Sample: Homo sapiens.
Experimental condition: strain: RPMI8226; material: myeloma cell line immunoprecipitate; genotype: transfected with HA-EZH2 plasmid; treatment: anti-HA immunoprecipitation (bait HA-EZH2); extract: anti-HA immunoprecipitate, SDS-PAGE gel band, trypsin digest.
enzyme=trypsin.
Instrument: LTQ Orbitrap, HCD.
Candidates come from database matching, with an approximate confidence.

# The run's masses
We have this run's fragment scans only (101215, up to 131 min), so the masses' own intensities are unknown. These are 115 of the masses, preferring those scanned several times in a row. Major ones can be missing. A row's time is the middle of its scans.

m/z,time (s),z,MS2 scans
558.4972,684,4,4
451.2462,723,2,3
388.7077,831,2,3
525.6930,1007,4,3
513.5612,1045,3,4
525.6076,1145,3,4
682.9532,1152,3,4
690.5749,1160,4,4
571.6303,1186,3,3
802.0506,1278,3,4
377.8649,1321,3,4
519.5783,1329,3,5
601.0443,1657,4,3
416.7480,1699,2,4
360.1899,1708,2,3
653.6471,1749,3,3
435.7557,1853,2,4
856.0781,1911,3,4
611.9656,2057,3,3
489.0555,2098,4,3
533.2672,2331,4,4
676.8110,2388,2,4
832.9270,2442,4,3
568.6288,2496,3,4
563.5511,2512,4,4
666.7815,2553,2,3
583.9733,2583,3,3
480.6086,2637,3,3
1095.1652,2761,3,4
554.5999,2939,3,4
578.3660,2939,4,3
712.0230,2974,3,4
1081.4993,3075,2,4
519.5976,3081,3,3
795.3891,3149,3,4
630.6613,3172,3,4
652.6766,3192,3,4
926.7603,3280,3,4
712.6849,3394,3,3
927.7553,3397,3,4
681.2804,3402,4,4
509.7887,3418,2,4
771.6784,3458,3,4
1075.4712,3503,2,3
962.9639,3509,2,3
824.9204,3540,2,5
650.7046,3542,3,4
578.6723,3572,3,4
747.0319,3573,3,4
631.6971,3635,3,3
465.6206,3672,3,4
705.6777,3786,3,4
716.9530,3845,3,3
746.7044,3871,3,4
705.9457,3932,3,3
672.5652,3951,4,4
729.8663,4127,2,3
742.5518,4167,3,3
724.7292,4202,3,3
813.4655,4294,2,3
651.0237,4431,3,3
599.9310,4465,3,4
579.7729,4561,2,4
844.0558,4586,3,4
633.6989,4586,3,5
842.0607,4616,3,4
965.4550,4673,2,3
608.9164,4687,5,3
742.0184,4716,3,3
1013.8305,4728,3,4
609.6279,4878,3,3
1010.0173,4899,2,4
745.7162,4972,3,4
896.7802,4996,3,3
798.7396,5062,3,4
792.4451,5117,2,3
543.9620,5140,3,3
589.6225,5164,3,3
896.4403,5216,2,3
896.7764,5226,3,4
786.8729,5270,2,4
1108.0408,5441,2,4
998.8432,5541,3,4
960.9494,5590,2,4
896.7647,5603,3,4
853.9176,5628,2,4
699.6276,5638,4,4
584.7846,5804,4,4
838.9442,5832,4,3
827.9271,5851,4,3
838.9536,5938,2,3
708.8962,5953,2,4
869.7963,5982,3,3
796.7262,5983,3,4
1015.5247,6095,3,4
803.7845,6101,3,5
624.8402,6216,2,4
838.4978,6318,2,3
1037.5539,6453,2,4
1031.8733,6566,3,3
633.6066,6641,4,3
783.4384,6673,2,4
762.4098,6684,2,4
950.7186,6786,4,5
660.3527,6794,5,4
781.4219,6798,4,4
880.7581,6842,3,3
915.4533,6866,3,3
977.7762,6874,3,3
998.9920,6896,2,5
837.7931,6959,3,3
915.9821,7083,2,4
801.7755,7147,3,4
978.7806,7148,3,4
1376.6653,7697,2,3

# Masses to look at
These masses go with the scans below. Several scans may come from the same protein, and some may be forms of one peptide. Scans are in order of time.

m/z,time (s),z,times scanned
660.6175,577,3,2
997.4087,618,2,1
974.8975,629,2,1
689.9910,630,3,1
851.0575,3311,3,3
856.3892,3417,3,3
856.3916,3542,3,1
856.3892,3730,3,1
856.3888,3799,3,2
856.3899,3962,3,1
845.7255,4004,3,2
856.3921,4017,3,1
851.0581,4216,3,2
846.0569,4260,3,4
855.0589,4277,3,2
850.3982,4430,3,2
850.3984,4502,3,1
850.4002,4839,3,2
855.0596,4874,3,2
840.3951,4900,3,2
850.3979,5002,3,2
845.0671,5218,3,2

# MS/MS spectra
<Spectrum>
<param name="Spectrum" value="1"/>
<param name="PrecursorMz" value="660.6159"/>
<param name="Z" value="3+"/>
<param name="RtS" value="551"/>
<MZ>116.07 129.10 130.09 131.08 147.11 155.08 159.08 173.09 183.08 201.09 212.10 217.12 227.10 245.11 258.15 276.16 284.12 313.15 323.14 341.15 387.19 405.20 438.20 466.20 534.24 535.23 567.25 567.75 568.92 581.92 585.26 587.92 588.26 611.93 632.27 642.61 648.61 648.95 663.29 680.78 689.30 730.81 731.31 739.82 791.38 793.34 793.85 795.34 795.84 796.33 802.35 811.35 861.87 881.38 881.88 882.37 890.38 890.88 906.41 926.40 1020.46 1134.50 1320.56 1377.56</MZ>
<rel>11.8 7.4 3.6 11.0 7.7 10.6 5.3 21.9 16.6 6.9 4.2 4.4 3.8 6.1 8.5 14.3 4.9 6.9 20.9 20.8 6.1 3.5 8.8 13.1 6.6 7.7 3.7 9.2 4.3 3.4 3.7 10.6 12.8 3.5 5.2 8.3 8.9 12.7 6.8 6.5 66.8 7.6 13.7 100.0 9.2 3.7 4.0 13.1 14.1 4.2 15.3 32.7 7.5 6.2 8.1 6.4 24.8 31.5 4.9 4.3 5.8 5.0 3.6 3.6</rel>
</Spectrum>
Explained peaks:
mz,ion
739.82,y13^2+
689.30,y12^2+
811.35,y14^2+
890.88,y16^2+ isotope
890.38,y16^2+
173.09,a2
323.14,y5-H2O^2+
341.15,b4-H2O
183.08,b2-H2O
802.35,y14-H2O^2+
276.16,y2
731.31,y13-NH3^2+
131.08,internal GT-CO
567.75,y9^2+
791.38,y6
258.15,y2-H2O
881.88,y16-NH3^2+
147.11,y1
730.81,y13-H2O^2+
861.87,y15^2+
129.10,y1-H2O
201.09,b2
663.29,y5
534.24,y4
680.78,y12-NH3^2+
881.38,y16-H2O^2+
245.11,internal TE(+14.02)
387.19,y3-H2O
1020.46,y8
159.08,internal GT
632.27,y10^2+
1134.50,y9
906.41,y7
217.12,internal TE(+14.02)-CO
227.10,internal TE(+14.02)-H2O
585.26,b6-H2O
130.09,y1-NH3
1320.56,y11
405.20,y3
Rank 1: EAGTE(+14.02)TGGENNDKEEEEK
Certainty: 90%
Runners-up: none
Protein: Histone-lysine N-methyltransferase EZH2 (EZH2, Q15910)

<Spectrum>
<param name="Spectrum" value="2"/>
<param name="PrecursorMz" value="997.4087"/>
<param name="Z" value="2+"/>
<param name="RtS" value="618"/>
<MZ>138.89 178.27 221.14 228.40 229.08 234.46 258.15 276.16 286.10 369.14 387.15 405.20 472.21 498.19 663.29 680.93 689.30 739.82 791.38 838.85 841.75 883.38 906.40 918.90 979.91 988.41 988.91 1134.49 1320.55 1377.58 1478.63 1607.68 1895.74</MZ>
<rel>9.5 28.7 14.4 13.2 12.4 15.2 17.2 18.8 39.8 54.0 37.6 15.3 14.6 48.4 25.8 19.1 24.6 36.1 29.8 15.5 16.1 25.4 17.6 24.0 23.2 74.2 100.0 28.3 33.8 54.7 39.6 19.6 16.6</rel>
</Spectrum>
Against scan 1, the neutral mass is about 13.98 Da heavier. Shared peaks include that scan's y3, y5, y6, y7, y9, y11, y12^2+ and y13^2+.
Explained peaks:
mz,ion
988.91,parent-NH3^2+
988.41,parent-H2O^2+
1377.58,y12
369.14,b4-H2O
498.19,b5-H2O
286.10,b3
1478.63,y13
387.15,b4
739.82,y13^2+
1320.55,y11
791.38,y6
1134.49,y9
663.29,y5
883.38,y16^2+
689.30,y12^2+
918.90,y17^2+
1607.68,y14
276.16,y2
906.40,y7
258.15,y2-H2O
405.20,y3
229.08,b2
Rank 1: (+27.99)-EAGTETGGENNDKEEEEK
Certainty: 90%
Runners-up: none
Protein: Histone-lysine N-methyltransferase EZH2 (EZH2, Q15910)

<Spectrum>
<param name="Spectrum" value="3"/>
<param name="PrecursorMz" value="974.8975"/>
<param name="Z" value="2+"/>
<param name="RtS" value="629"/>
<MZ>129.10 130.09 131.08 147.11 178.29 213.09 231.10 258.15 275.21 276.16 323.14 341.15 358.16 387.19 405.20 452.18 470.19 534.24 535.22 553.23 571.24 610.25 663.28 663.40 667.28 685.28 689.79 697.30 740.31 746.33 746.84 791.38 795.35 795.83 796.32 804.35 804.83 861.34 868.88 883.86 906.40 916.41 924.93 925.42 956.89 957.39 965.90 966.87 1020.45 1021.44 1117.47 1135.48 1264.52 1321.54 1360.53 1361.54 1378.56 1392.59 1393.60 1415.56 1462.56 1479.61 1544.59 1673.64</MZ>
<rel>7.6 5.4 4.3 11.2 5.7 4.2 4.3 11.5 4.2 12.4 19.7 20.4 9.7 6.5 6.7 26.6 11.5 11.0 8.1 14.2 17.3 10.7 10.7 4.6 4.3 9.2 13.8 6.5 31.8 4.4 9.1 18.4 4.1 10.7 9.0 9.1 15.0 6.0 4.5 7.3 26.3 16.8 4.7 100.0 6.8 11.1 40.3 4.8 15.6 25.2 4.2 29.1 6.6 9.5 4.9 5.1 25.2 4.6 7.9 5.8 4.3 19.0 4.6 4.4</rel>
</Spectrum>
Relative to scan 1, the neutral mass is about 31.05 Da lighter. The peaks in common include that scan's y1, y2, y3, y4, y5, y6, y7 and y8. Shifted by that mass, divided by the ion's charge: scan 1's y14^2+ to 795.83.
Explained peaks:
mz,ion
965.90,parent-H2O^2+
906.40,y7
341.15,b4-H2O
791.38,y6
571.24,b6-H2O
1020.45,y8
276.16,y2
258.15,y2-H2O
470.19,b5-H2O
147.11,y1
534.24,y4
663.28,y5
795.83,y14^2+
685.28,b8-H2O
129.10,y1-H2O
405.20,y3
387.19,y3-H2O
1415.56,b14
130.09,y1-NH3
1544.59,b15
1673.64,b16
1117.47,y9
Rank 1: EAGTETGGEN(-17.03)NDKEEEEK
Certainty: 70%
Runners-up: something else, probability 30%
Protein: Histone-lysine N-methyltransferase EZH2 (EZH2, Q15910), if the peptide is right

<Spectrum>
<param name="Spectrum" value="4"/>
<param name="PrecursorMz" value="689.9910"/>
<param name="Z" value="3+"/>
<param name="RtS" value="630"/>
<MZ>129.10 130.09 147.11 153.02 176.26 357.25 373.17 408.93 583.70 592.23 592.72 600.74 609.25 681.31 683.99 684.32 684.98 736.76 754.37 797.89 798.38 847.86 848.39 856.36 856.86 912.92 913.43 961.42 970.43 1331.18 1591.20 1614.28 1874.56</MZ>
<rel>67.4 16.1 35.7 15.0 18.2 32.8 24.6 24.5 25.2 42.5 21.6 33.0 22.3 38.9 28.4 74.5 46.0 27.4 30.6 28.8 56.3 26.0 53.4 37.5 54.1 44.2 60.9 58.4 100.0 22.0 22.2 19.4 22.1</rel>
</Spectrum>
Explained peaks:
mz,ion
970.43,y18^2+
684.32,parent-NH3^3+
129.10,y1-H2O
913.43,y17^2+ isotope
961.42,b18^2+
856.86,b16^2+ isotope
848.39,y16^2+
912.92,y17^2+
681.31,b13-H2O^2+
856.36,b16^2+
147.11,y1
357.25,y3
754.37,y14^2+
797.89,y15^2+
683.99,parent-H2O^3+
373.17,b3
130.09,y1-NH3
Rank 1: KDETSSSSEANSRCQTPIK
Certainty: 90%
Runners-up: none
Protein: Histone-lysine N-methyltransferase EZH2 (EZH2, Q15910)

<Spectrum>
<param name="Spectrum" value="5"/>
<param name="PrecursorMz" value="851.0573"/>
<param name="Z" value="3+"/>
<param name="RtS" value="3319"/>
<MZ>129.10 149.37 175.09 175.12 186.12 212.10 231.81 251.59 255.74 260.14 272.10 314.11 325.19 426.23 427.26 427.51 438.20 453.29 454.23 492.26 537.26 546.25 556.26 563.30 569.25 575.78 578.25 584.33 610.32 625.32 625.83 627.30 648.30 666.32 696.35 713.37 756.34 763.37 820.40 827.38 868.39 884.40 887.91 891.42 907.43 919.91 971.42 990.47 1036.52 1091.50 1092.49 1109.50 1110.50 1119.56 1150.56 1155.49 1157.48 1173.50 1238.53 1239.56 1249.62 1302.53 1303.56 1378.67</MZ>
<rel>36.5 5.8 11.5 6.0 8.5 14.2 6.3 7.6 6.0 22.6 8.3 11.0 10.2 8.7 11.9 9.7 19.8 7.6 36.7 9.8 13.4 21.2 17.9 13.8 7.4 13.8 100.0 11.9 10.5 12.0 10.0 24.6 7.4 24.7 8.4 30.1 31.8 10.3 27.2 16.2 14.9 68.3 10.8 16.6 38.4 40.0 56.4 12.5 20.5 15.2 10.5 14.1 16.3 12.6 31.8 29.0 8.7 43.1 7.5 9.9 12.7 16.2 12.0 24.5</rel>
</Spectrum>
Explained peaks:
mz,ion
578.25,y10-H2O^2+
884.40,y8
971.42,y9
1173.50,y10
919.91,y16^2+
907.43,y9-CH4SO
454.23,internal PNIE
1150.56,b10
756.34,y6
713.37,b6
1155.49,y10-H2O
820.40,y8-CH4SO
666.32,internal PPENVE
627.30,y5
1378.67,b12
260.14,b2
1036.52,b9
438.20,internal PPEN
556.26,y4
827.38,y7
1302.53,y11
212.10,internal PN
563.30,y5-CH4SO
575.78,b10^2+
1249.62,b11
625.32,b11^2+
584.33,b5
887.91,y16-CH4SO^2+
763.37,y7-CH4SO
325.19,internal PNI
492.26,y4-CH4SO
696.35,b6-NH3
453.29,internal KPNI
175.12,y1
Rank 1: MKPNIEPPENVEW(+15.99)SGAEASM(+15.99)FR
Certainty: 90%
Runners-up: none
Protein: Histone-lysine N-methyltransferase EZH2 (EZH2, Q15910)

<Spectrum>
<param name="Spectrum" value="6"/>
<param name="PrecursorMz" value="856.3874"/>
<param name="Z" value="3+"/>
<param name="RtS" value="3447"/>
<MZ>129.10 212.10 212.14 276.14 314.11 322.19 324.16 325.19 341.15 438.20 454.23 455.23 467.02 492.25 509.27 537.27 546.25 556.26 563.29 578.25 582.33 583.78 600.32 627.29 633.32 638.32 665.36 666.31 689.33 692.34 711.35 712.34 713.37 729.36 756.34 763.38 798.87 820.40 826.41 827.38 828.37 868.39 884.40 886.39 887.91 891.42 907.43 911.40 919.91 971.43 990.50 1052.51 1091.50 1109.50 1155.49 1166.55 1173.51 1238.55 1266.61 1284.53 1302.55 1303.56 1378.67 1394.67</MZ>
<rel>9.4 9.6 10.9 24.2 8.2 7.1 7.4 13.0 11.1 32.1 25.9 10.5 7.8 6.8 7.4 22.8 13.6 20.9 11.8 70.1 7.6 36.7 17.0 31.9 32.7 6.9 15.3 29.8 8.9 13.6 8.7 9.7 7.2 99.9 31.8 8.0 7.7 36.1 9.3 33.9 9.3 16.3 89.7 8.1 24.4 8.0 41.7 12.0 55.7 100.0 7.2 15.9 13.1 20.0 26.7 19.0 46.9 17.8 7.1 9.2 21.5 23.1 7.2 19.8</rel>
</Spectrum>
Explained peaks:
mz,ion
729.36,b6
578.25,y10-H2O^2+
919.91,y16^2+
1173.51,y10
583.78,b10^2+
633.32,b11^2+
438.20,internal PPEN
666.31,internal PPENVE
1155.49,y10-H2O
454.23,internal PNIE
276.14,b2
1303.56,y11 isotope
537.27,internal PPENV
1302.55,y11
1394.67,b12
1166.55,b10
600.32,b5
1052.51,b9
665.36,b6-CH4SO
325.19,internal PNI
341.15,internal PEN
212.14,b2-CH4SO
712.34,b6-NH3
212.10,internal PN
826.41,b7
1284.53,y11-H2O
689.33,b12-NH3^2+
711.35,b6-H2O
324.16,internal EPP
322.19,y2
Rank 1: M(+15.99)KPNIEPPENVEW(+31.99)SGAEASMFR
Certainty: 35%
Runners-up: something else, probability 65%
Protein: Histone-lysine N-methyltransferase EZH2 (EZH2, Q15910), if the peptide is right

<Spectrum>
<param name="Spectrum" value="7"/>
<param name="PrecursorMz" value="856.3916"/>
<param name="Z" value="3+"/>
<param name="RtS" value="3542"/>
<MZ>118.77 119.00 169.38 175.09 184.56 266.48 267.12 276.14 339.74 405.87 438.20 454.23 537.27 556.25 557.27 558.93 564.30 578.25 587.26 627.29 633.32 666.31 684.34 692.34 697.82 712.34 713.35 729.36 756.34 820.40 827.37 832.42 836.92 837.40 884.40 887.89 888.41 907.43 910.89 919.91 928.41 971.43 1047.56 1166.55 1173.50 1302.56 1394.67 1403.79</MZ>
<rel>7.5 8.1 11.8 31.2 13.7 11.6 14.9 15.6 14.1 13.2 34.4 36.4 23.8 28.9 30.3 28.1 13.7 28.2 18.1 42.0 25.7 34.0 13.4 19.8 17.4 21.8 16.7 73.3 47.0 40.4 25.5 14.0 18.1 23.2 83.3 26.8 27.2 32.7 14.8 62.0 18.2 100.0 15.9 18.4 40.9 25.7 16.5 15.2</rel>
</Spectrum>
Explained peaks:
mz,ion
729.36,b6
919.91,y16^2+
1173.50,y10
454.23,internal PNIE
438.20,internal PPEN
666.31,internal PPENVE
578.25,y10-H2O^2+
633.32,b11^2+
537.27,internal PPENV
712.34,b6-NH3
1166.55,b10
587.26,y10^2+
1394.67,b12
276.14,b2
Rank 1: M(+15.99)KPNIEPPENVEWSGAEASM(+31.99)FR
Certainty: 15%
Runners-up: M(+15.99)KPNIEPPENVEW(+31.99)SGAEASMFR, probability 15%; something else, probability 70%
Positional isomers that this scan does not fully resolve.
Protein: Histone-lysine N-methyltransferase EZH2 (EZH2, Q15910), if the peptide is right

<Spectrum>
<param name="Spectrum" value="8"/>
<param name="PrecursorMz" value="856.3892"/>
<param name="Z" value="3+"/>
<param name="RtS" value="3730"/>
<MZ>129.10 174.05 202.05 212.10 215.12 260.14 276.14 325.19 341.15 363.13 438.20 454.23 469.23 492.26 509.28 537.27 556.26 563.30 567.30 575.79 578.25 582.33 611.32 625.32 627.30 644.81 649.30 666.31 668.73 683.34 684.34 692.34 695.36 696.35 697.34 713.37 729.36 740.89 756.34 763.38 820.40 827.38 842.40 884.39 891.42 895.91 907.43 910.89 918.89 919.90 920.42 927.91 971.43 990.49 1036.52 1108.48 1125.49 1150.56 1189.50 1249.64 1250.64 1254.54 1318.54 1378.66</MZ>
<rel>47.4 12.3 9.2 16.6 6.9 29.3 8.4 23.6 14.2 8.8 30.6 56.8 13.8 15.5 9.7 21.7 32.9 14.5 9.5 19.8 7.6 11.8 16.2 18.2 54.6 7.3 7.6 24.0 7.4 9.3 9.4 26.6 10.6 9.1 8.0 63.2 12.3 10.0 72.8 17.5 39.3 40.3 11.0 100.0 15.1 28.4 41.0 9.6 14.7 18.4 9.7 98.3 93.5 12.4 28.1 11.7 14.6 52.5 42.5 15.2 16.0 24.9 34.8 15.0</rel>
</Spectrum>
Compared with scan 5, this peptide measures about 16.00 Da heavier. Shared peaks include scan 5's b11, b11^2+, y4, y5, y6, y7, y8 and y9. Shifted by that mass, divided by the ion's charge: that scan's y10 to 1189.50, y11 to 1318.54, y16^2+ to 927.91.
Explained peaks:
mz,ion
884.39,y8
927.91,y16^2+
971.43,y9
756.34,y6
713.37,b6
454.23,internal PNIE
627.30,y5
1150.56,b10
1189.50,y10
907.43,y9-CH4SO
827.38,y7
820.40,y8-CH4SO
1318.54,y11
556.26,y4
438.20,internal PPEN
260.14,b2
895.91,y16-CH4SO^2+
1036.52,b9
692.34,y6-CH4SO
1254.54,y11-CH4SO
666.31,internal PPENVE
325.19,internal PNI
537.27,internal PPENV
575.79,b10^2+
625.32,b11^2+
763.38,y7-CH4SO
212.10,internal PN
1250.64,b11 isotope
492.26,y4-CH4SO
1249.64,b11
563.30,y5-CH4SO
341.15,internal PEN
469.23,y3
842.40,b14^2+
695.36,b6-H2O
567.30,b5-NH3
696.35,b6-NH3
Rank 1: MKPNIEPPENVEW(+31.99)SGAEASM(+15.99)FR
Certainty: 90%
Runners-up: none
Protein: Histone-lysine N-methyltransferase EZH2 (EZH2, Q15910)

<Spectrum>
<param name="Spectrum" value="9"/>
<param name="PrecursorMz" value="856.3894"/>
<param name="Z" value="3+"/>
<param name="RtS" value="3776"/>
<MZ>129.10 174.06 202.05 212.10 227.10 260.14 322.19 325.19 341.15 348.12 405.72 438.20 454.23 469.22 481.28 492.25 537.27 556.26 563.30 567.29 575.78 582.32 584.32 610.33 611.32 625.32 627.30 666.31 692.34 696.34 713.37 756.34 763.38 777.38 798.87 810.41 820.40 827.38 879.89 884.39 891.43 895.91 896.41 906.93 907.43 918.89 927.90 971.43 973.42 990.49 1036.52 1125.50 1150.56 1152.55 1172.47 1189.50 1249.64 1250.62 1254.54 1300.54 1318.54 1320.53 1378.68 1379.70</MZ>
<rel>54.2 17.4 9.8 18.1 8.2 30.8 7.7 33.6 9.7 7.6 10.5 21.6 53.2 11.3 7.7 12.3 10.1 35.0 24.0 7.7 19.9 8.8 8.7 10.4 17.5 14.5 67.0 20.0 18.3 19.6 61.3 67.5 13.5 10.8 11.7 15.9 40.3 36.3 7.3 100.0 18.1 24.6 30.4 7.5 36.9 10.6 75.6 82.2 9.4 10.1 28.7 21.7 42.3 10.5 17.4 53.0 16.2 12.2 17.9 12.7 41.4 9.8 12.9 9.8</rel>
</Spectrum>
The same precursor as scan 8. Shared peaks include that scan's y5, y6, y7, y8, y9, y10, y11 and y16^2+.
Explained peaks:
mz,ion
884.39,y8
971.43,y9
927.90,y16^2+
756.34,y6
627.30,y5
713.37,b6
454.23,internal PNIE
1189.50,y10
1150.56,b10
1318.54,y11
820.40,y8-CH4SO
907.43,y9-CH4SO
827.38,y7
556.26,y4
325.19,internal PNI
260.14,b2
896.41,y16-CH4SO^2+ isotope
1036.52,b9
895.91,y16-CH4SO^2+
563.30,y5-CH4SO
1125.50,y10-CH4SO
438.20,internal PPEN
666.31,internal PPENVE
575.78,b10^2+
696.34,b6-NH3
692.34,y6-CH4SO
212.10,internal PN
1254.54,y11-CH4SO
1172.47,y10-NH3
1249.64,b11
810.41,b7
625.32,b11^2+
763.38,y7-CH4SO
1378.68,b12
1300.54,y11-H2O
492.25,y4-CH4SO
798.87,b13^2+
469.22,y3
405.72,b7^2+
537.27,internal PPENV
341.15,internal PEN
584.32,b5
227.10,internal EP
322.19,y2
348.12,internal EW(+31.99)
Rank 1: MKPNIEPPENVEW(+31.99)SGAEASM(+15.99)FR
Certainty: 90%
Runners-up: none
Protein: Histone-lysine N-methyltransferase EZH2 (EZH2, Q15910)

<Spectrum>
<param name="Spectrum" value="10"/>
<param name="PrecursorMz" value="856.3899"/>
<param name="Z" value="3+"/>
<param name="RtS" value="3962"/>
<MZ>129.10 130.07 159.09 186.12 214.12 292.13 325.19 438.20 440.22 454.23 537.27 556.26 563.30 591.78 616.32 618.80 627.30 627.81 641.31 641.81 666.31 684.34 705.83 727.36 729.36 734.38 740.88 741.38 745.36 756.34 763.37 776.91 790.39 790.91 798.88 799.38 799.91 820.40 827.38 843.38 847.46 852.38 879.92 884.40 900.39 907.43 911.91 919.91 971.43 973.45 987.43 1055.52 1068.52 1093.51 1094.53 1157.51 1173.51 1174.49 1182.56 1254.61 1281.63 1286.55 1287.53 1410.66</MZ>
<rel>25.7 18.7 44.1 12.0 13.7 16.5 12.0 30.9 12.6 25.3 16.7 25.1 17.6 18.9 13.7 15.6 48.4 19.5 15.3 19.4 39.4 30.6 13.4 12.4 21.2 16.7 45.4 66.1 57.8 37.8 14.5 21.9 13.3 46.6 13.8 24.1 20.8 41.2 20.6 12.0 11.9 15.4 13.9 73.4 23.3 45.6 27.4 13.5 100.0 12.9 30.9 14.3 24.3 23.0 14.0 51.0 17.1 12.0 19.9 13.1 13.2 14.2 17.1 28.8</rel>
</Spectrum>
Same precursor as scan 9, but 3 min later. A modification may sit on another residue here, which would move the fragments between the two sites. The peaks in common include that scan's b13^2+, y4, y5, y6, y7, y8 and y9.
Explained peaks:
mz,ion
971.43,y9
884.40,y8
745.36,b6
1157.51,y10
627.30,y5
907.43,y9-CH4SO
159.09,Imm-W
820.40,y8-CH4SO
666.31,internal PPENVE
756.34,y6
438.20,internal PPEN
1410.66,b12
911.91,y16^2+
454.23,internal PNIE
556.26,y4
1068.52,b9
799.38,b13^2+ isotope
1093.51,y10-CH4SO
827.38,y7
1182.56,b10
641.81,b11^2+ isotope
591.78,b10^2+
563.30,y5-CH4SO
537.27,internal PPENV
292.13,b2
641.31,b11^2+
763.37,y7-CH4SO
1286.55,y11
879.92,y16-CH4SO^2+
798.88,b13^2+
616.32,b5
214.12,internal NV
705.83,b12^2+
1281.63,b11
440.22,internal PENV
186.12,internal NV-CO
325.19,internal PNI
Rank 1: M(+31.99)KPNIEPPENVEWSGAEASM(+15.99)FR
Certainty: 90%
Runners-up: none
Protein: Histone-lysine N-methyltransferase EZH2 (EZH2, Q15910)

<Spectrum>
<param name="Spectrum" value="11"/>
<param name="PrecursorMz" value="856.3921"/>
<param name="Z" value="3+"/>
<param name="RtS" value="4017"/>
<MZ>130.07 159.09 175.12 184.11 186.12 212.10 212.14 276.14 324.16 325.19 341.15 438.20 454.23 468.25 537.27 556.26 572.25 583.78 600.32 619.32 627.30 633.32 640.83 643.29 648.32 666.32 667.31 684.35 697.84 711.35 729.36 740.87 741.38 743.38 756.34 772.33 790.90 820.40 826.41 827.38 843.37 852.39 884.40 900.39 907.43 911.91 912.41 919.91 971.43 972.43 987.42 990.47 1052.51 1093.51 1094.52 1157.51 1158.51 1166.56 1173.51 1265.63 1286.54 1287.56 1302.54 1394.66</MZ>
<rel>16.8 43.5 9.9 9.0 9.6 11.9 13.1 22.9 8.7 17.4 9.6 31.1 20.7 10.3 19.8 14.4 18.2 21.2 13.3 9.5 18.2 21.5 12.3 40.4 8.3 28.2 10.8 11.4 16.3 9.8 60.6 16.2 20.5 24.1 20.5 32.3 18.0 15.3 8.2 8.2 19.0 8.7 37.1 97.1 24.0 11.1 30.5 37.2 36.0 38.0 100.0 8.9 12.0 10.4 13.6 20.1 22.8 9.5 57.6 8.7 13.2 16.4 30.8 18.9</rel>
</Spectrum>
Compared with scan 5, this peptide measures about 16.00 Da heavier. The peaks in common include that scan's y1, y10, y11 and y16^2+. Moved by the same mass, divided by the ion's charge: scan 5's b5 to 600.32, b6 to 729.36, b9 to 1052.51, b10 to 1166.56, b10^2+ to 583.78.
Explained peaks:
mz,ion
987.42,y9
900.39,y8
729.36,b6
1173.51,y10
159.09,Imm-W
643.29,y5
919.91,y16^2+
772.33,y6
438.20,internal PPEN
1302.54,y11
666.32,internal PPENVE
276.14,b2
633.32,b11^2+
583.78,b10^2+
454.23,internal PNIE
537.27,internal PPENV
843.37,y7
1394.66,b12
572.25,y4
325.19,internal PNI
697.84,b12^2+
600.32,b5
212.14,b2-CH4SO
1052.51,b9
212.10,internal PN
175.12,y1
711.35,b6-H2O
341.15,internal PEN
1166.56,b10
184.11,internal PN-CO
324.16,internal EPP
1265.63,b11
826.41,b7
Rank 1: M(+15.99)KPNIEPPENVEWSGAEASM(+31.99)FR
Certainty: 85%
Runners-up: something else, probability 15%
Protein: Histone-lysine N-methyltransferase EZH2 (EZH2, Q15910)

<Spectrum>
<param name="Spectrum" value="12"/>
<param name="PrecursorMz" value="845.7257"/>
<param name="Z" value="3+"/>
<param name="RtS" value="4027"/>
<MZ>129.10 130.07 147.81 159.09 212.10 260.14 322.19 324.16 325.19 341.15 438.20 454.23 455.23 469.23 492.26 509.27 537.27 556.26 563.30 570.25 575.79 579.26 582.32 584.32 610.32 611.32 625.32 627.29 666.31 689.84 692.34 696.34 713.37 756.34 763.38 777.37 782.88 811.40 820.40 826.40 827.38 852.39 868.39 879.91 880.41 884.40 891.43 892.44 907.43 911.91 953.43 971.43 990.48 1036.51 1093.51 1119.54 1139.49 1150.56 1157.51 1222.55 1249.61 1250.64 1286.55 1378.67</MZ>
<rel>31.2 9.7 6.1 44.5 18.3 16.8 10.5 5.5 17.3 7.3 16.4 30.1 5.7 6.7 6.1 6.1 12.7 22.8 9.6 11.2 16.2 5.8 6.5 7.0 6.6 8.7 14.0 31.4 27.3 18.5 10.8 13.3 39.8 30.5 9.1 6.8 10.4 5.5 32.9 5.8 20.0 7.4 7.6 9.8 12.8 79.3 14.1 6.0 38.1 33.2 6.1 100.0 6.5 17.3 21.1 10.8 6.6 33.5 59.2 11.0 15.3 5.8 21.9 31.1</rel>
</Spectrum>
Against scan 5, this peptide measures about 15.99 Da lighter. Recurring here: that scan's b11^2+, b12, y4, y5, y6, y7, y8 and y9. Moved by the same mass, divided by the ion's charge: that scan's y10 to 1157.51, y11 to 1286.55, y16^2+ to 911.91.
Explained peaks:
mz,ion
971.43,y9
884.40,y8
1157.51,y10
159.09,Imm-W
713.37,b6
907.43,y9-CH4SO
1150.56,b10
911.91,y16^2+
820.40,y8-CH4SO
627.29,y5
1378.67,b12
756.34,y6
454.23,internal PNIE
666.31,internal PPENVE
556.26,y4
1286.55,y11
1093.51,y10-CH4SO
827.38,y7
689.84,b12^2+
212.10,internal PN
325.19,internal PNI
1036.51,b9
260.14,b2
438.20,internal PPEN
575.79,b10^2+
1249.61,b11
625.32,b11^2+
696.34,b6-NH3
880.41,y16-CH4SO^2+ isotope
537.27,internal PPENV
570.25,y10-H2O^2+
1222.55,y11-CH4SO
692.34,y6-CH4SO
322.19,y2
782.88,b13^2+
879.91,y16-CH4SO^2+
763.38,y7-CH4SO
341.15,internal PEN
584.32,b5
469.23,y3
1139.49,y10-H2O
953.43,y9-H2O
492.26,y4-CH4SO
826.40,b14^2+
579.26,y10^2+
324.16,internal EPP
Rank 1: MKPNIEPPENVEWSGAEASM(+15.99)FR
Certainty: 99%
Runners-up: none
Protein: Histone-lysine N-methyltransferase EZH2 (EZH2, Q15910)

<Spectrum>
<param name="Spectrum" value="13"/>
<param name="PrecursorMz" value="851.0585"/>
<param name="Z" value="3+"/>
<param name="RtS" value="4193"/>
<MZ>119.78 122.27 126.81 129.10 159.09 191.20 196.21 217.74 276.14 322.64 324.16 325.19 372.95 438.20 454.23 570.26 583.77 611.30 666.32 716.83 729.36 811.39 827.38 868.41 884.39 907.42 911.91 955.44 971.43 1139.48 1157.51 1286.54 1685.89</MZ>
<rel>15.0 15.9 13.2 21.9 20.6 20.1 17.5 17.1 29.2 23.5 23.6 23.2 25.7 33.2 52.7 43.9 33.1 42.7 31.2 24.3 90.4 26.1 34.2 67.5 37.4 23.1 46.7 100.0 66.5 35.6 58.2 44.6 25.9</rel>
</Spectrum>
The same precursor as scan 5, but 15 min later. A modification may sit on another residue here, which would move the fragments between the two sites. Shared peaks include scan 5's y7, y8 and y9.
Explained peaks:
mz,ion
729.36,b6
971.43,y9
1157.51,y10
454.23,internal PNIE
911.91,y16^2+
1286.54,y11
570.26,y10-H2O^2+
884.39,y8
1139.48,y10-H2O
827.38,y7
438.20,internal PPEN
583.77,b10^2+
666.32,internal PPENVE
276.14,b2
325.19,internal PNI
159.09,Imm-W
Rank 1: M(+15.99)KPNIEPPENVEWSGAEASM(+15.99)FR
Certainty: 90%
Runners-up: none
Protein: Histone-lysine N-methyltransferase EZH2 (EZH2, Q15910)

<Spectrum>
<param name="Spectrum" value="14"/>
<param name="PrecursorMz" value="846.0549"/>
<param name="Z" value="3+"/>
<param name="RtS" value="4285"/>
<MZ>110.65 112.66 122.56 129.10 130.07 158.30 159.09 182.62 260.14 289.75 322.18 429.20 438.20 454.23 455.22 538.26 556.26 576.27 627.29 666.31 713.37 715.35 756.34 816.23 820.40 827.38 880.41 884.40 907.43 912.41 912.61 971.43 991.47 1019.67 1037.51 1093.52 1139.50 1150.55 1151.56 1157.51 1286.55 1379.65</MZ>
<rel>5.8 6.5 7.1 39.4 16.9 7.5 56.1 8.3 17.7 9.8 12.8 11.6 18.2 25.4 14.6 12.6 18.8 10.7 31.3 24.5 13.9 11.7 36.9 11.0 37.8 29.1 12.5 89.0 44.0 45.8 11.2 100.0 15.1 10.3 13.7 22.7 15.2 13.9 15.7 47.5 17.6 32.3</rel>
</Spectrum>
Relative to scan 12, the neutral mass is about 0.99 Da heavier. The peaks in common include scan 12's y4, y5, y6, y7, y8, y9, y10 and y11. Shifted by that mass, divided by the ion's charge: that scan's b10^2+ to 576.27, b12 to 1379.65, y16^2+ to 912.41.
Explained peaks:
mz,ion
971.43,y9
884.40,y8
159.09,Imm-W
1157.51,y10
912.41,y16^2+
907.43,y9-CH4SO
820.40,y8-CH4SO
756.34,y6
1379.65,b12
627.29,y5
827.38,y7
454.23,b8^2+
556.26,y4
260.14,b2
1286.55,y11
1139.50,y10-H2O
713.37,b6
322.18,y2
576.27,b10^2+
Rank 1: MKPNIEPPEN(+0.98)VEWSGAEASM(+15.99)FR
Certainty: 60%
Runners-up: something else, probability 40%
Protein: Histone-lysine N-methyltransferase EZH2 (EZH2, Q15910), if the peptide is right

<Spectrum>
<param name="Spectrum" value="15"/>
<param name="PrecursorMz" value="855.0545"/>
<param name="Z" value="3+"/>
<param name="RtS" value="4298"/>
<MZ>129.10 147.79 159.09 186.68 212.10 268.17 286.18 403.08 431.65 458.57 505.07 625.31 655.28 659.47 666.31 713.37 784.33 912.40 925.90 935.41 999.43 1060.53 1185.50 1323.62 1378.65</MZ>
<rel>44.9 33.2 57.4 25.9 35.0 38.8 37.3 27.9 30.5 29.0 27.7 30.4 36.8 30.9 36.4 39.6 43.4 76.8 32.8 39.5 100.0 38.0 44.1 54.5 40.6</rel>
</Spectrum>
Explained peaks:
mz,ion
999.43,y9
912.40,y8
159.09,Imm-W
1185.50,y10
784.33,y6
1378.65,b12
713.37,b6
655.28,y5
212.10,internal PN
925.90,y16^2+
625.31,b11^2+
Rank 1: MKPNIEPPENVEWSGAEAS(+27.99)M(+15.99)FR
Certainty: 35%
Runners-up: something else, probability 65%
Protein: Histone-lysine N-methyltransferase EZH2 (EZH2, Q15910), if the peptide is right

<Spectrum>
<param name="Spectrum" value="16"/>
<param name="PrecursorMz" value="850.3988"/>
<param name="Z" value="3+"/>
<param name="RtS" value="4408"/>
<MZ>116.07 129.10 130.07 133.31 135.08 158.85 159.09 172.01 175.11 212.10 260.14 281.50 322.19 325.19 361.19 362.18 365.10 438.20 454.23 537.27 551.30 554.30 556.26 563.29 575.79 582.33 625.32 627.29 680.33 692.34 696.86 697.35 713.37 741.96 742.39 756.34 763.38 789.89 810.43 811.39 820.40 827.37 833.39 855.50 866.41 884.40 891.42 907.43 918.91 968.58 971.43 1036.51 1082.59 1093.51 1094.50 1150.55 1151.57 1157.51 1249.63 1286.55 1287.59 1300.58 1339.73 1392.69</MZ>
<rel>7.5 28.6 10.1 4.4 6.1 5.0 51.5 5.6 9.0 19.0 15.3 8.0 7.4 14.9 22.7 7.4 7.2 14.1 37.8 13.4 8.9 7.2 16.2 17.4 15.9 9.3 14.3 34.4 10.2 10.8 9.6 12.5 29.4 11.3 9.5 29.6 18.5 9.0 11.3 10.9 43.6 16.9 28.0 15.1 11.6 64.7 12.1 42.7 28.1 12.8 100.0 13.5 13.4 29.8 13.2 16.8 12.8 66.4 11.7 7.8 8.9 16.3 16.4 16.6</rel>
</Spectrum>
Compared with scan 5, the neutral mass is about 1.98 Da lighter. Recurring here: that scan's b11, b11^2+, y4, y5, y6, y7, y8 and y9. Moved by the same mass, divided by the ion's charge: scan 5's y11 to 1300.58, y16^2+ to 918.91.
Explained peaks:
mz,ion
971.43,y9
1157.51,y10
884.40,y8
159.09,Imm-W
820.40,y8-CH4SO
907.43,y9-CH4SO
454.23,internal PNIE
627.29,y5
1093.51,y10-CH4SO
756.34,y6
713.37,b6
918.91,y16^2+
212.10,internal PN
763.38,y7-CH4SO
563.29,y5-CH4SO
827.37,y7
1150.55,b10
1392.69,b12
1300.58,y11
556.26,y4
575.79,b10^2+
260.14,b2
325.19,internal PNI
625.32,b11^2+
438.20,internal PPEN
1036.51,b9
537.27,internal PPENV
1249.63,b11
810.43,b7
692.34,y6-CH4SO
680.33,internal PPENVE(+14.02)
696.86,b12^2+
789.89,b13^2+
322.19,y2
Rank 1: MKPNIEPPENVE(+14.02)WSGAEASM(+15.99)FR
Certainty: 90%
Runners-up: none
Protein: Histone-lysine N-methyltransferase EZH2 (EZH2, Q15910)

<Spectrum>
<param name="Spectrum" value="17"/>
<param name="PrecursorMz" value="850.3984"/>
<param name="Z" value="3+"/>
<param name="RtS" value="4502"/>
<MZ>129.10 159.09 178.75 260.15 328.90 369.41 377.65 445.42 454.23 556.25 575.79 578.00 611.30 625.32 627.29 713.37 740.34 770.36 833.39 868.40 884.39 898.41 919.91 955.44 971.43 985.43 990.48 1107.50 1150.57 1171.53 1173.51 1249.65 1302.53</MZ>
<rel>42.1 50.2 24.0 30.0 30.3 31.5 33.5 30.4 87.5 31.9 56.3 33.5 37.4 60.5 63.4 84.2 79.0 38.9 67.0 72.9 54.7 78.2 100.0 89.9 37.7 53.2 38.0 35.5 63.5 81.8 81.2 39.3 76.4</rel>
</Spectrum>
Same precursor as scan 16, but 2 min later. A modification may sit on another residue here, which would move the fragments between the two sites. Shared peaks include scan 16's b2, b6, b10, b10^2+, b11, b11^2+, y4 and y5.
Explained peaks:
mz,ion
454.23,b8^2+
713.37,b6
1171.53,y10
898.41,y8
1150.57,b10
627.29,y5
625.32,b11^2+
575.79,b10^2+
985.43,y9
159.09,Imm-W
1249.65,b11
770.36,y6
556.25,y4
260.15,b2
Rank 1: MKPNIEPPENVEWSGAE(+14.02)ASM(+15.99)FR
Certainty: 90%
Runners-up: none
Protein: Histone-lysine N-methyltransferase EZH2 (EZH2, Q15910)

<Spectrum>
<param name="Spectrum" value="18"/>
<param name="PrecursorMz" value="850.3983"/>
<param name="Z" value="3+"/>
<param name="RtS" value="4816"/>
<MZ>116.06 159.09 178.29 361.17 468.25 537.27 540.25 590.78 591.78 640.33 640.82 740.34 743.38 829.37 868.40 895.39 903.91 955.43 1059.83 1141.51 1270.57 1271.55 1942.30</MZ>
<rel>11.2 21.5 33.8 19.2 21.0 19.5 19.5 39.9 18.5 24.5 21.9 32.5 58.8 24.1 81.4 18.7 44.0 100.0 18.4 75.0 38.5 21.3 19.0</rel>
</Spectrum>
Explained peaks:
mz,ion
955.43,y9
868.40,y8
1141.51,y10
743.38,b6
903.91,y16^2+
590.78,b10^2+
1270.57,y11
740.34,y6
640.33,b11^2+
159.09,Imm-W
468.25,internal PNIE(+14.02)
540.25,y4
537.27,internal PPENV
895.39,y16-NH3^2+
Rank 1: M(+15.99)KPNIE(+14.02)PPENVEWSGAEASMFR
Certainty: 35%
Runners-up: M(+15.99)K(+14.02)PNIEPPENVEWSGAEASMFR, probability 5%; something else, probability 60%
Positional isomers that this scan does not fully resolve.
Protein: Histone-lysine N-methyltransferase EZH2 (EZH2, Q15910), if the peptide is right

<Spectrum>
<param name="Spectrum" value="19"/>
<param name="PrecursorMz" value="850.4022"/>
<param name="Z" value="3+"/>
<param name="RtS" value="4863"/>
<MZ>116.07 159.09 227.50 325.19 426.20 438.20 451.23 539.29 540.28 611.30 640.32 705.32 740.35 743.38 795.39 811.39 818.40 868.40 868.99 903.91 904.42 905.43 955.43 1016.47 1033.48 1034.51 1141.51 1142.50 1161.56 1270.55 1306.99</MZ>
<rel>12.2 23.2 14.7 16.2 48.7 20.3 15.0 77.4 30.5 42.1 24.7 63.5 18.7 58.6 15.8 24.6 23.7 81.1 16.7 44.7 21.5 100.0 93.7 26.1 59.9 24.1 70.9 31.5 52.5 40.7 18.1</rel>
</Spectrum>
Explained peaks:
mz,ion
905.43,b16^2+
955.43,y9
868.40,y8
1141.51,y10
743.38,b6
903.91,y16^2+
611.30,y5
1270.55,y11
640.32,b11^2+
811.39,y7
159.09,Imm-W
438.20,internal PPEN
740.35,y6
Rank 1: M(+15.99)KPNIE(+14.02)PPENVEWSGAEASMFR
Certainty: 35%
Runners-up: M(+15.99)K(+14.02)PNIEPPENVEWSGAEASMFR, probability 5%; something else, probability 60%
Positional isomers that this scan does not fully resolve.
Protein: Histone-lysine N-methyltransferase EZH2 (EZH2, Q15910), if the peptide is right

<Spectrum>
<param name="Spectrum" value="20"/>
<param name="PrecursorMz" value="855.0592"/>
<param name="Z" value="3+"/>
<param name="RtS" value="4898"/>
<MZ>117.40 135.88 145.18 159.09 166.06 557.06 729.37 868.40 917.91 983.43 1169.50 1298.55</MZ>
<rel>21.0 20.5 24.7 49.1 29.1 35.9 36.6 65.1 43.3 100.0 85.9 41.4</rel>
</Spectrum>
Explained peaks:
mz,ion
983.43,y9
1169.50,y10
868.40,y8
159.09,Imm-W
917.91,y16^2+
1298.55,y11
729.37,b6
Rank 1: M(+15.99)KPNIEPPENVEWS(+27.99)GAEASMFR
Certainty: 40%
Runners-up: something else, probability 60%
Protein: Histone-lysine N-methyltransferase EZH2 (EZH2, Q15910), if the peptide is right

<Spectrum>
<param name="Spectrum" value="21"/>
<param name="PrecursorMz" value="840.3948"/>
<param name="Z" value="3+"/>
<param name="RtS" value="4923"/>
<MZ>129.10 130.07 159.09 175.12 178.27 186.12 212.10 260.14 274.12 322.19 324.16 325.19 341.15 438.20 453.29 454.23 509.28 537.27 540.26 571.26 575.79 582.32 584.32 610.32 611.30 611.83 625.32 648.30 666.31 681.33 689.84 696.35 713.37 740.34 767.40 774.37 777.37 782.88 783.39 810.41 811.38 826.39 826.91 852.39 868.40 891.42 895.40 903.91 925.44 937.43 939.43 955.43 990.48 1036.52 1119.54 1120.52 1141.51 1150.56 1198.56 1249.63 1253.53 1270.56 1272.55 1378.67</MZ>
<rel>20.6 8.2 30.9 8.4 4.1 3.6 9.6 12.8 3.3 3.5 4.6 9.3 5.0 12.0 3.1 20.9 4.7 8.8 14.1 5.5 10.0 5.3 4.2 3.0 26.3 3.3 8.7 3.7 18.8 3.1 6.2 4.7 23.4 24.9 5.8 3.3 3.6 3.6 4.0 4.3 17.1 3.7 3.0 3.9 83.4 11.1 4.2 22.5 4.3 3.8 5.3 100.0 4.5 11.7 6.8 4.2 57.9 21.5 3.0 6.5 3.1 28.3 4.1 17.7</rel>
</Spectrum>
Against scan 12, the neutral mass is about 15.99 Da lighter. The peaks in common include that scan's b10^2+, b11, b11^2+, b12, b12^2+, b13^2+, b14^2+ and y2. Shifted by that mass: that scan's y4 to 540.26, y5 to 611.30, y6 to 740.34, y7 to 811.38, y8 to 868.40.
Explained peaks:
mz,ion
955.43,y9
868.40,y8
1141.51,y10
159.09,Imm-W
1270.56,y11
611.30,y5
740.34,y6
713.37,b6
903.91,y16^2+
1150.56,b10
454.23,internal PNIE
666.31,internal PPENVE
1378.67,b12
811.38,y7
540.26,y4
260.14,b2
438.20,internal PPEN
1036.52,b9
575.79,b10^2+
212.10,internal PN
325.19,internal PNI
537.27,internal PPENV
625.32,b11^2+
175.12,y1
1249.63,b11
689.84,b12^2+
571.26,y10^2+
341.15,internal PEN
696.35,b6-NH3
324.16,internal EPP
810.41,b7
584.32,b5
895.40,y16-NH3^2+
937.43,y9-H2O
826.39,b14^2+
782.88,b13^2+
322.19,y2
774.37,b13-NH3^2+
274.12,internal WS
1253.53,y11-NH3
681.33,b12-NH3^2+
Rank 1: MKPNIEPPENVEWSGAEASMFR
Certainty: 99%
Runners-up: none
Protein: Histone-lysine N-methyltransferase EZH2 (EZH2, Q15910)

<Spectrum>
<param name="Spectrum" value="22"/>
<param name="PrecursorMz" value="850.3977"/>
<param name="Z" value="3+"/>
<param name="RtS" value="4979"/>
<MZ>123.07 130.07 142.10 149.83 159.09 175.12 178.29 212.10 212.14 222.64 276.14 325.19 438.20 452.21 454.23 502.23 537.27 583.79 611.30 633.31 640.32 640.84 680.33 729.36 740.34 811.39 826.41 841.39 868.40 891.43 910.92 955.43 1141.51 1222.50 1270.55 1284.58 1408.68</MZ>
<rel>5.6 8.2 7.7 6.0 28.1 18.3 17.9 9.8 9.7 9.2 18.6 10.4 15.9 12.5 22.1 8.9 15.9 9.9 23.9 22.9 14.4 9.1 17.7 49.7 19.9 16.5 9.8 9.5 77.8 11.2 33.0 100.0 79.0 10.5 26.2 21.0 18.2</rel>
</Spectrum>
Against scan 13, the neutral mass is about 1.98 Da lighter. Shared peaks include scan 13's b2, b6 and b10^2+. Shifted by that mass, divided by the ion's charge: that scan's y11 to 1284.58, y16^2+ to 910.92.
Explained peaks:
mz,ion
955.43,y9
1141.51,y10
868.40,y8
729.36,b6
910.92,y16^2+
159.09,Imm-W
611.30,y5
633.31,b11^2+
454.23,internal PNIE
1284.58,y11
740.34,y6
276.14,b2
175.12,y1
1408.68,b12
680.33,internal PPENVE(+14.02)
811.39,y7
537.27,internal PPENV
438.20,internal PPEN
325.19,internal PNI
583.79,b10^2+
212.10,internal PN
826.41,b7
212.14,b2-CH4SO
841.39,b14^2+
Rank 1: M(+15.99)KPNIEPPENVE(+14.02)WSGAEASMFR
Certainty: 60%
Runners-up: M(+15.99)KPNIEPPE(+14.02)NVEWSGAEASMFR, probability 25%; something else, probability 15%
Positional isomers that this scan does not fully resolve.
Protein: Histone-lysine N-methyltransferase EZH2 (EZH2, Q15910)

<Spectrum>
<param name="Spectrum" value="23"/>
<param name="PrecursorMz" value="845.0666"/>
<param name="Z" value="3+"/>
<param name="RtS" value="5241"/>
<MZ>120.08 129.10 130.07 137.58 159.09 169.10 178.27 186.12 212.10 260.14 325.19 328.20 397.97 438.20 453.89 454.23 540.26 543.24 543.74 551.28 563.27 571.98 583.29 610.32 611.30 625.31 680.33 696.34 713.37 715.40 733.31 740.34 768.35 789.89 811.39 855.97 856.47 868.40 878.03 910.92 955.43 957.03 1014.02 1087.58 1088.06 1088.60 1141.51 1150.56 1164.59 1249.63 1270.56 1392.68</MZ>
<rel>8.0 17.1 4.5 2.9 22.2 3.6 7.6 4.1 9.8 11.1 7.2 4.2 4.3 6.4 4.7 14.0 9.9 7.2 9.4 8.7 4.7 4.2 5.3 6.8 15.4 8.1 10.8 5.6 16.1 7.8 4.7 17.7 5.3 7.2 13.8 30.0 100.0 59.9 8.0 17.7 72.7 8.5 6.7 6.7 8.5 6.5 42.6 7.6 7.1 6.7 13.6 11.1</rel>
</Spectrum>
Against scan 21, this peptide measures about 14.02 Da heavier. The peaks in common include that scan's b11^2+, y4, y5, y6, y7, y8, y9 and y10. Moved by the same mass, divided by the ion's charge: scan 21's b12 to 1392.68, b13^2+ to 789.89, y16^2+ to 910.92.
Explained peaks:
mz,ion
955.43,y9
868.40,y8
1141.51,y10
159.09,Imm-W
740.34,y6
910.92,y16^2+
713.37,b6
611.30,y5
454.23,internal PNIE
811.39,y7
260.14,b2
1392.68,b12
680.33,internal PPENVE(+14.02)
540.26,y4
212.10,internal PN
551.28,internal PNIEP
625.31,b11^2+
120.08,Imm-F
1150.56,b10
325.19,internal PNI
789.89,b13^2+
1249.63,b11
438.20,internal PPEN
696.34,b6-NH3
Rank 1: MKPNIEPPENVE(+14.02)WSGAEASMFR
Certainty: 60%
Runners-up: MKPNIEPPE(+14.02)NVEWSGAEASMFR, probability 25%; something else, probability 15%
Positional isomers that this scan does not fully resolve.
Protein: Histone-lysine N-methyltransferase EZH2 (EZH2, Q15910)

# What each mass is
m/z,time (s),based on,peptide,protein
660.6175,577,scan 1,EAGTE(+14.02)TGGENNDKEEEEK,EZH2
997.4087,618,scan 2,(+27.99)-EAGTETGGENNDKEEEEK,EZH2
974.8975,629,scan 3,EAGTETGGEN(-17.03)NDKEEEEK (uncertain),"EZH2, if the peptide is right"
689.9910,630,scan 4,KDETSSSSEANSRCQTPIK,EZH2
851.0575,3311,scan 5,MKPNIEPPENVEW(+15.99)SGAEASM(+15.99)FR,EZH2
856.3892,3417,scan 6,M(+15.99)KPNIEPPENVEW(+31.99)SGAEASMFR (only a guess),"EZH2, if the peptide is right"
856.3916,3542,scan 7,M(+15.99)KPNIEPPENVEWSGAEASM(+31.99)FR (only a guess),"EZH2, if the peptide is right"
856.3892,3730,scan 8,MKPNIEPPENVEW(+31.99)SGAEASM(+15.99)FR,EZH2
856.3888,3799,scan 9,MKPNIEPPENVEW(+31.99)SGAEASM(+15.99)FR,EZH2
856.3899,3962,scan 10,M(+31.99)KPNIEPPENVEWSGAEASM(+15.99)FR,EZH2
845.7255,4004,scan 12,MKPNIEPPENVEWSGAEASM(+15.99)FR,EZH2
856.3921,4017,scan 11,M(+15.99)KPNIEPPENVEWSGAEASM(+31.99)FR,EZH2
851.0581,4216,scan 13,M(+15.99)KPNIEPPENVEWSGAEASM(+15.99)FR,EZH2
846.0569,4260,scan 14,MKPNIEPPEN(+0.98)VEWSGAEASM(+15.99)FR (uncertain),"EZH2, if the peptide is right"
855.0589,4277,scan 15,MKPNIEPPENVEWSGAEAS(+27.99)M(+15.99)FR (only a guess),"EZH2, if the peptide is right"
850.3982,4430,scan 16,MKPNIEPPENVE(+14.02)WSGAEASM(+15.99)FR,EZH2
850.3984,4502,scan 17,MKPNIEPPENVEWSGAE(+14.02)ASM(+15.99)FR,EZH2
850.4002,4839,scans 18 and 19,M(+15.99)KPNIE(+14.02)PPENVEWSGAEASMFR (only a guess),"EZH2, if the peptide is right"
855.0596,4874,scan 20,M(+15.99)KPNIEPPENVEWS(+27.99)GAEASMFR (only a guess),"EZH2, if the peptide is right"
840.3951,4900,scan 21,MKPNIEPPENVEWSGAEASMFR,EZH2
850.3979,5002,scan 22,M(+15.99)KPNIEPPENVE(+14.02)WSGAEASMFR (site uncertain),EZH2
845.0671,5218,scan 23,MKPNIEPPENVE(+14.02)WSGAEASMFR (site uncertain),EZH2

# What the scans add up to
- Scans 1, 2, 4, 5, 8, 9, 10, 11, 12, 13, 16, 17, 21, 22 and 23: 3 peptides of Histone-lysine N-methyltransferase EZH2 (EZH2, Q15910). These scans cover residues 383-441 of its 746 residues. Scans 3, 6, 7, 14, 15, 18, 19 and 20 may belong here too.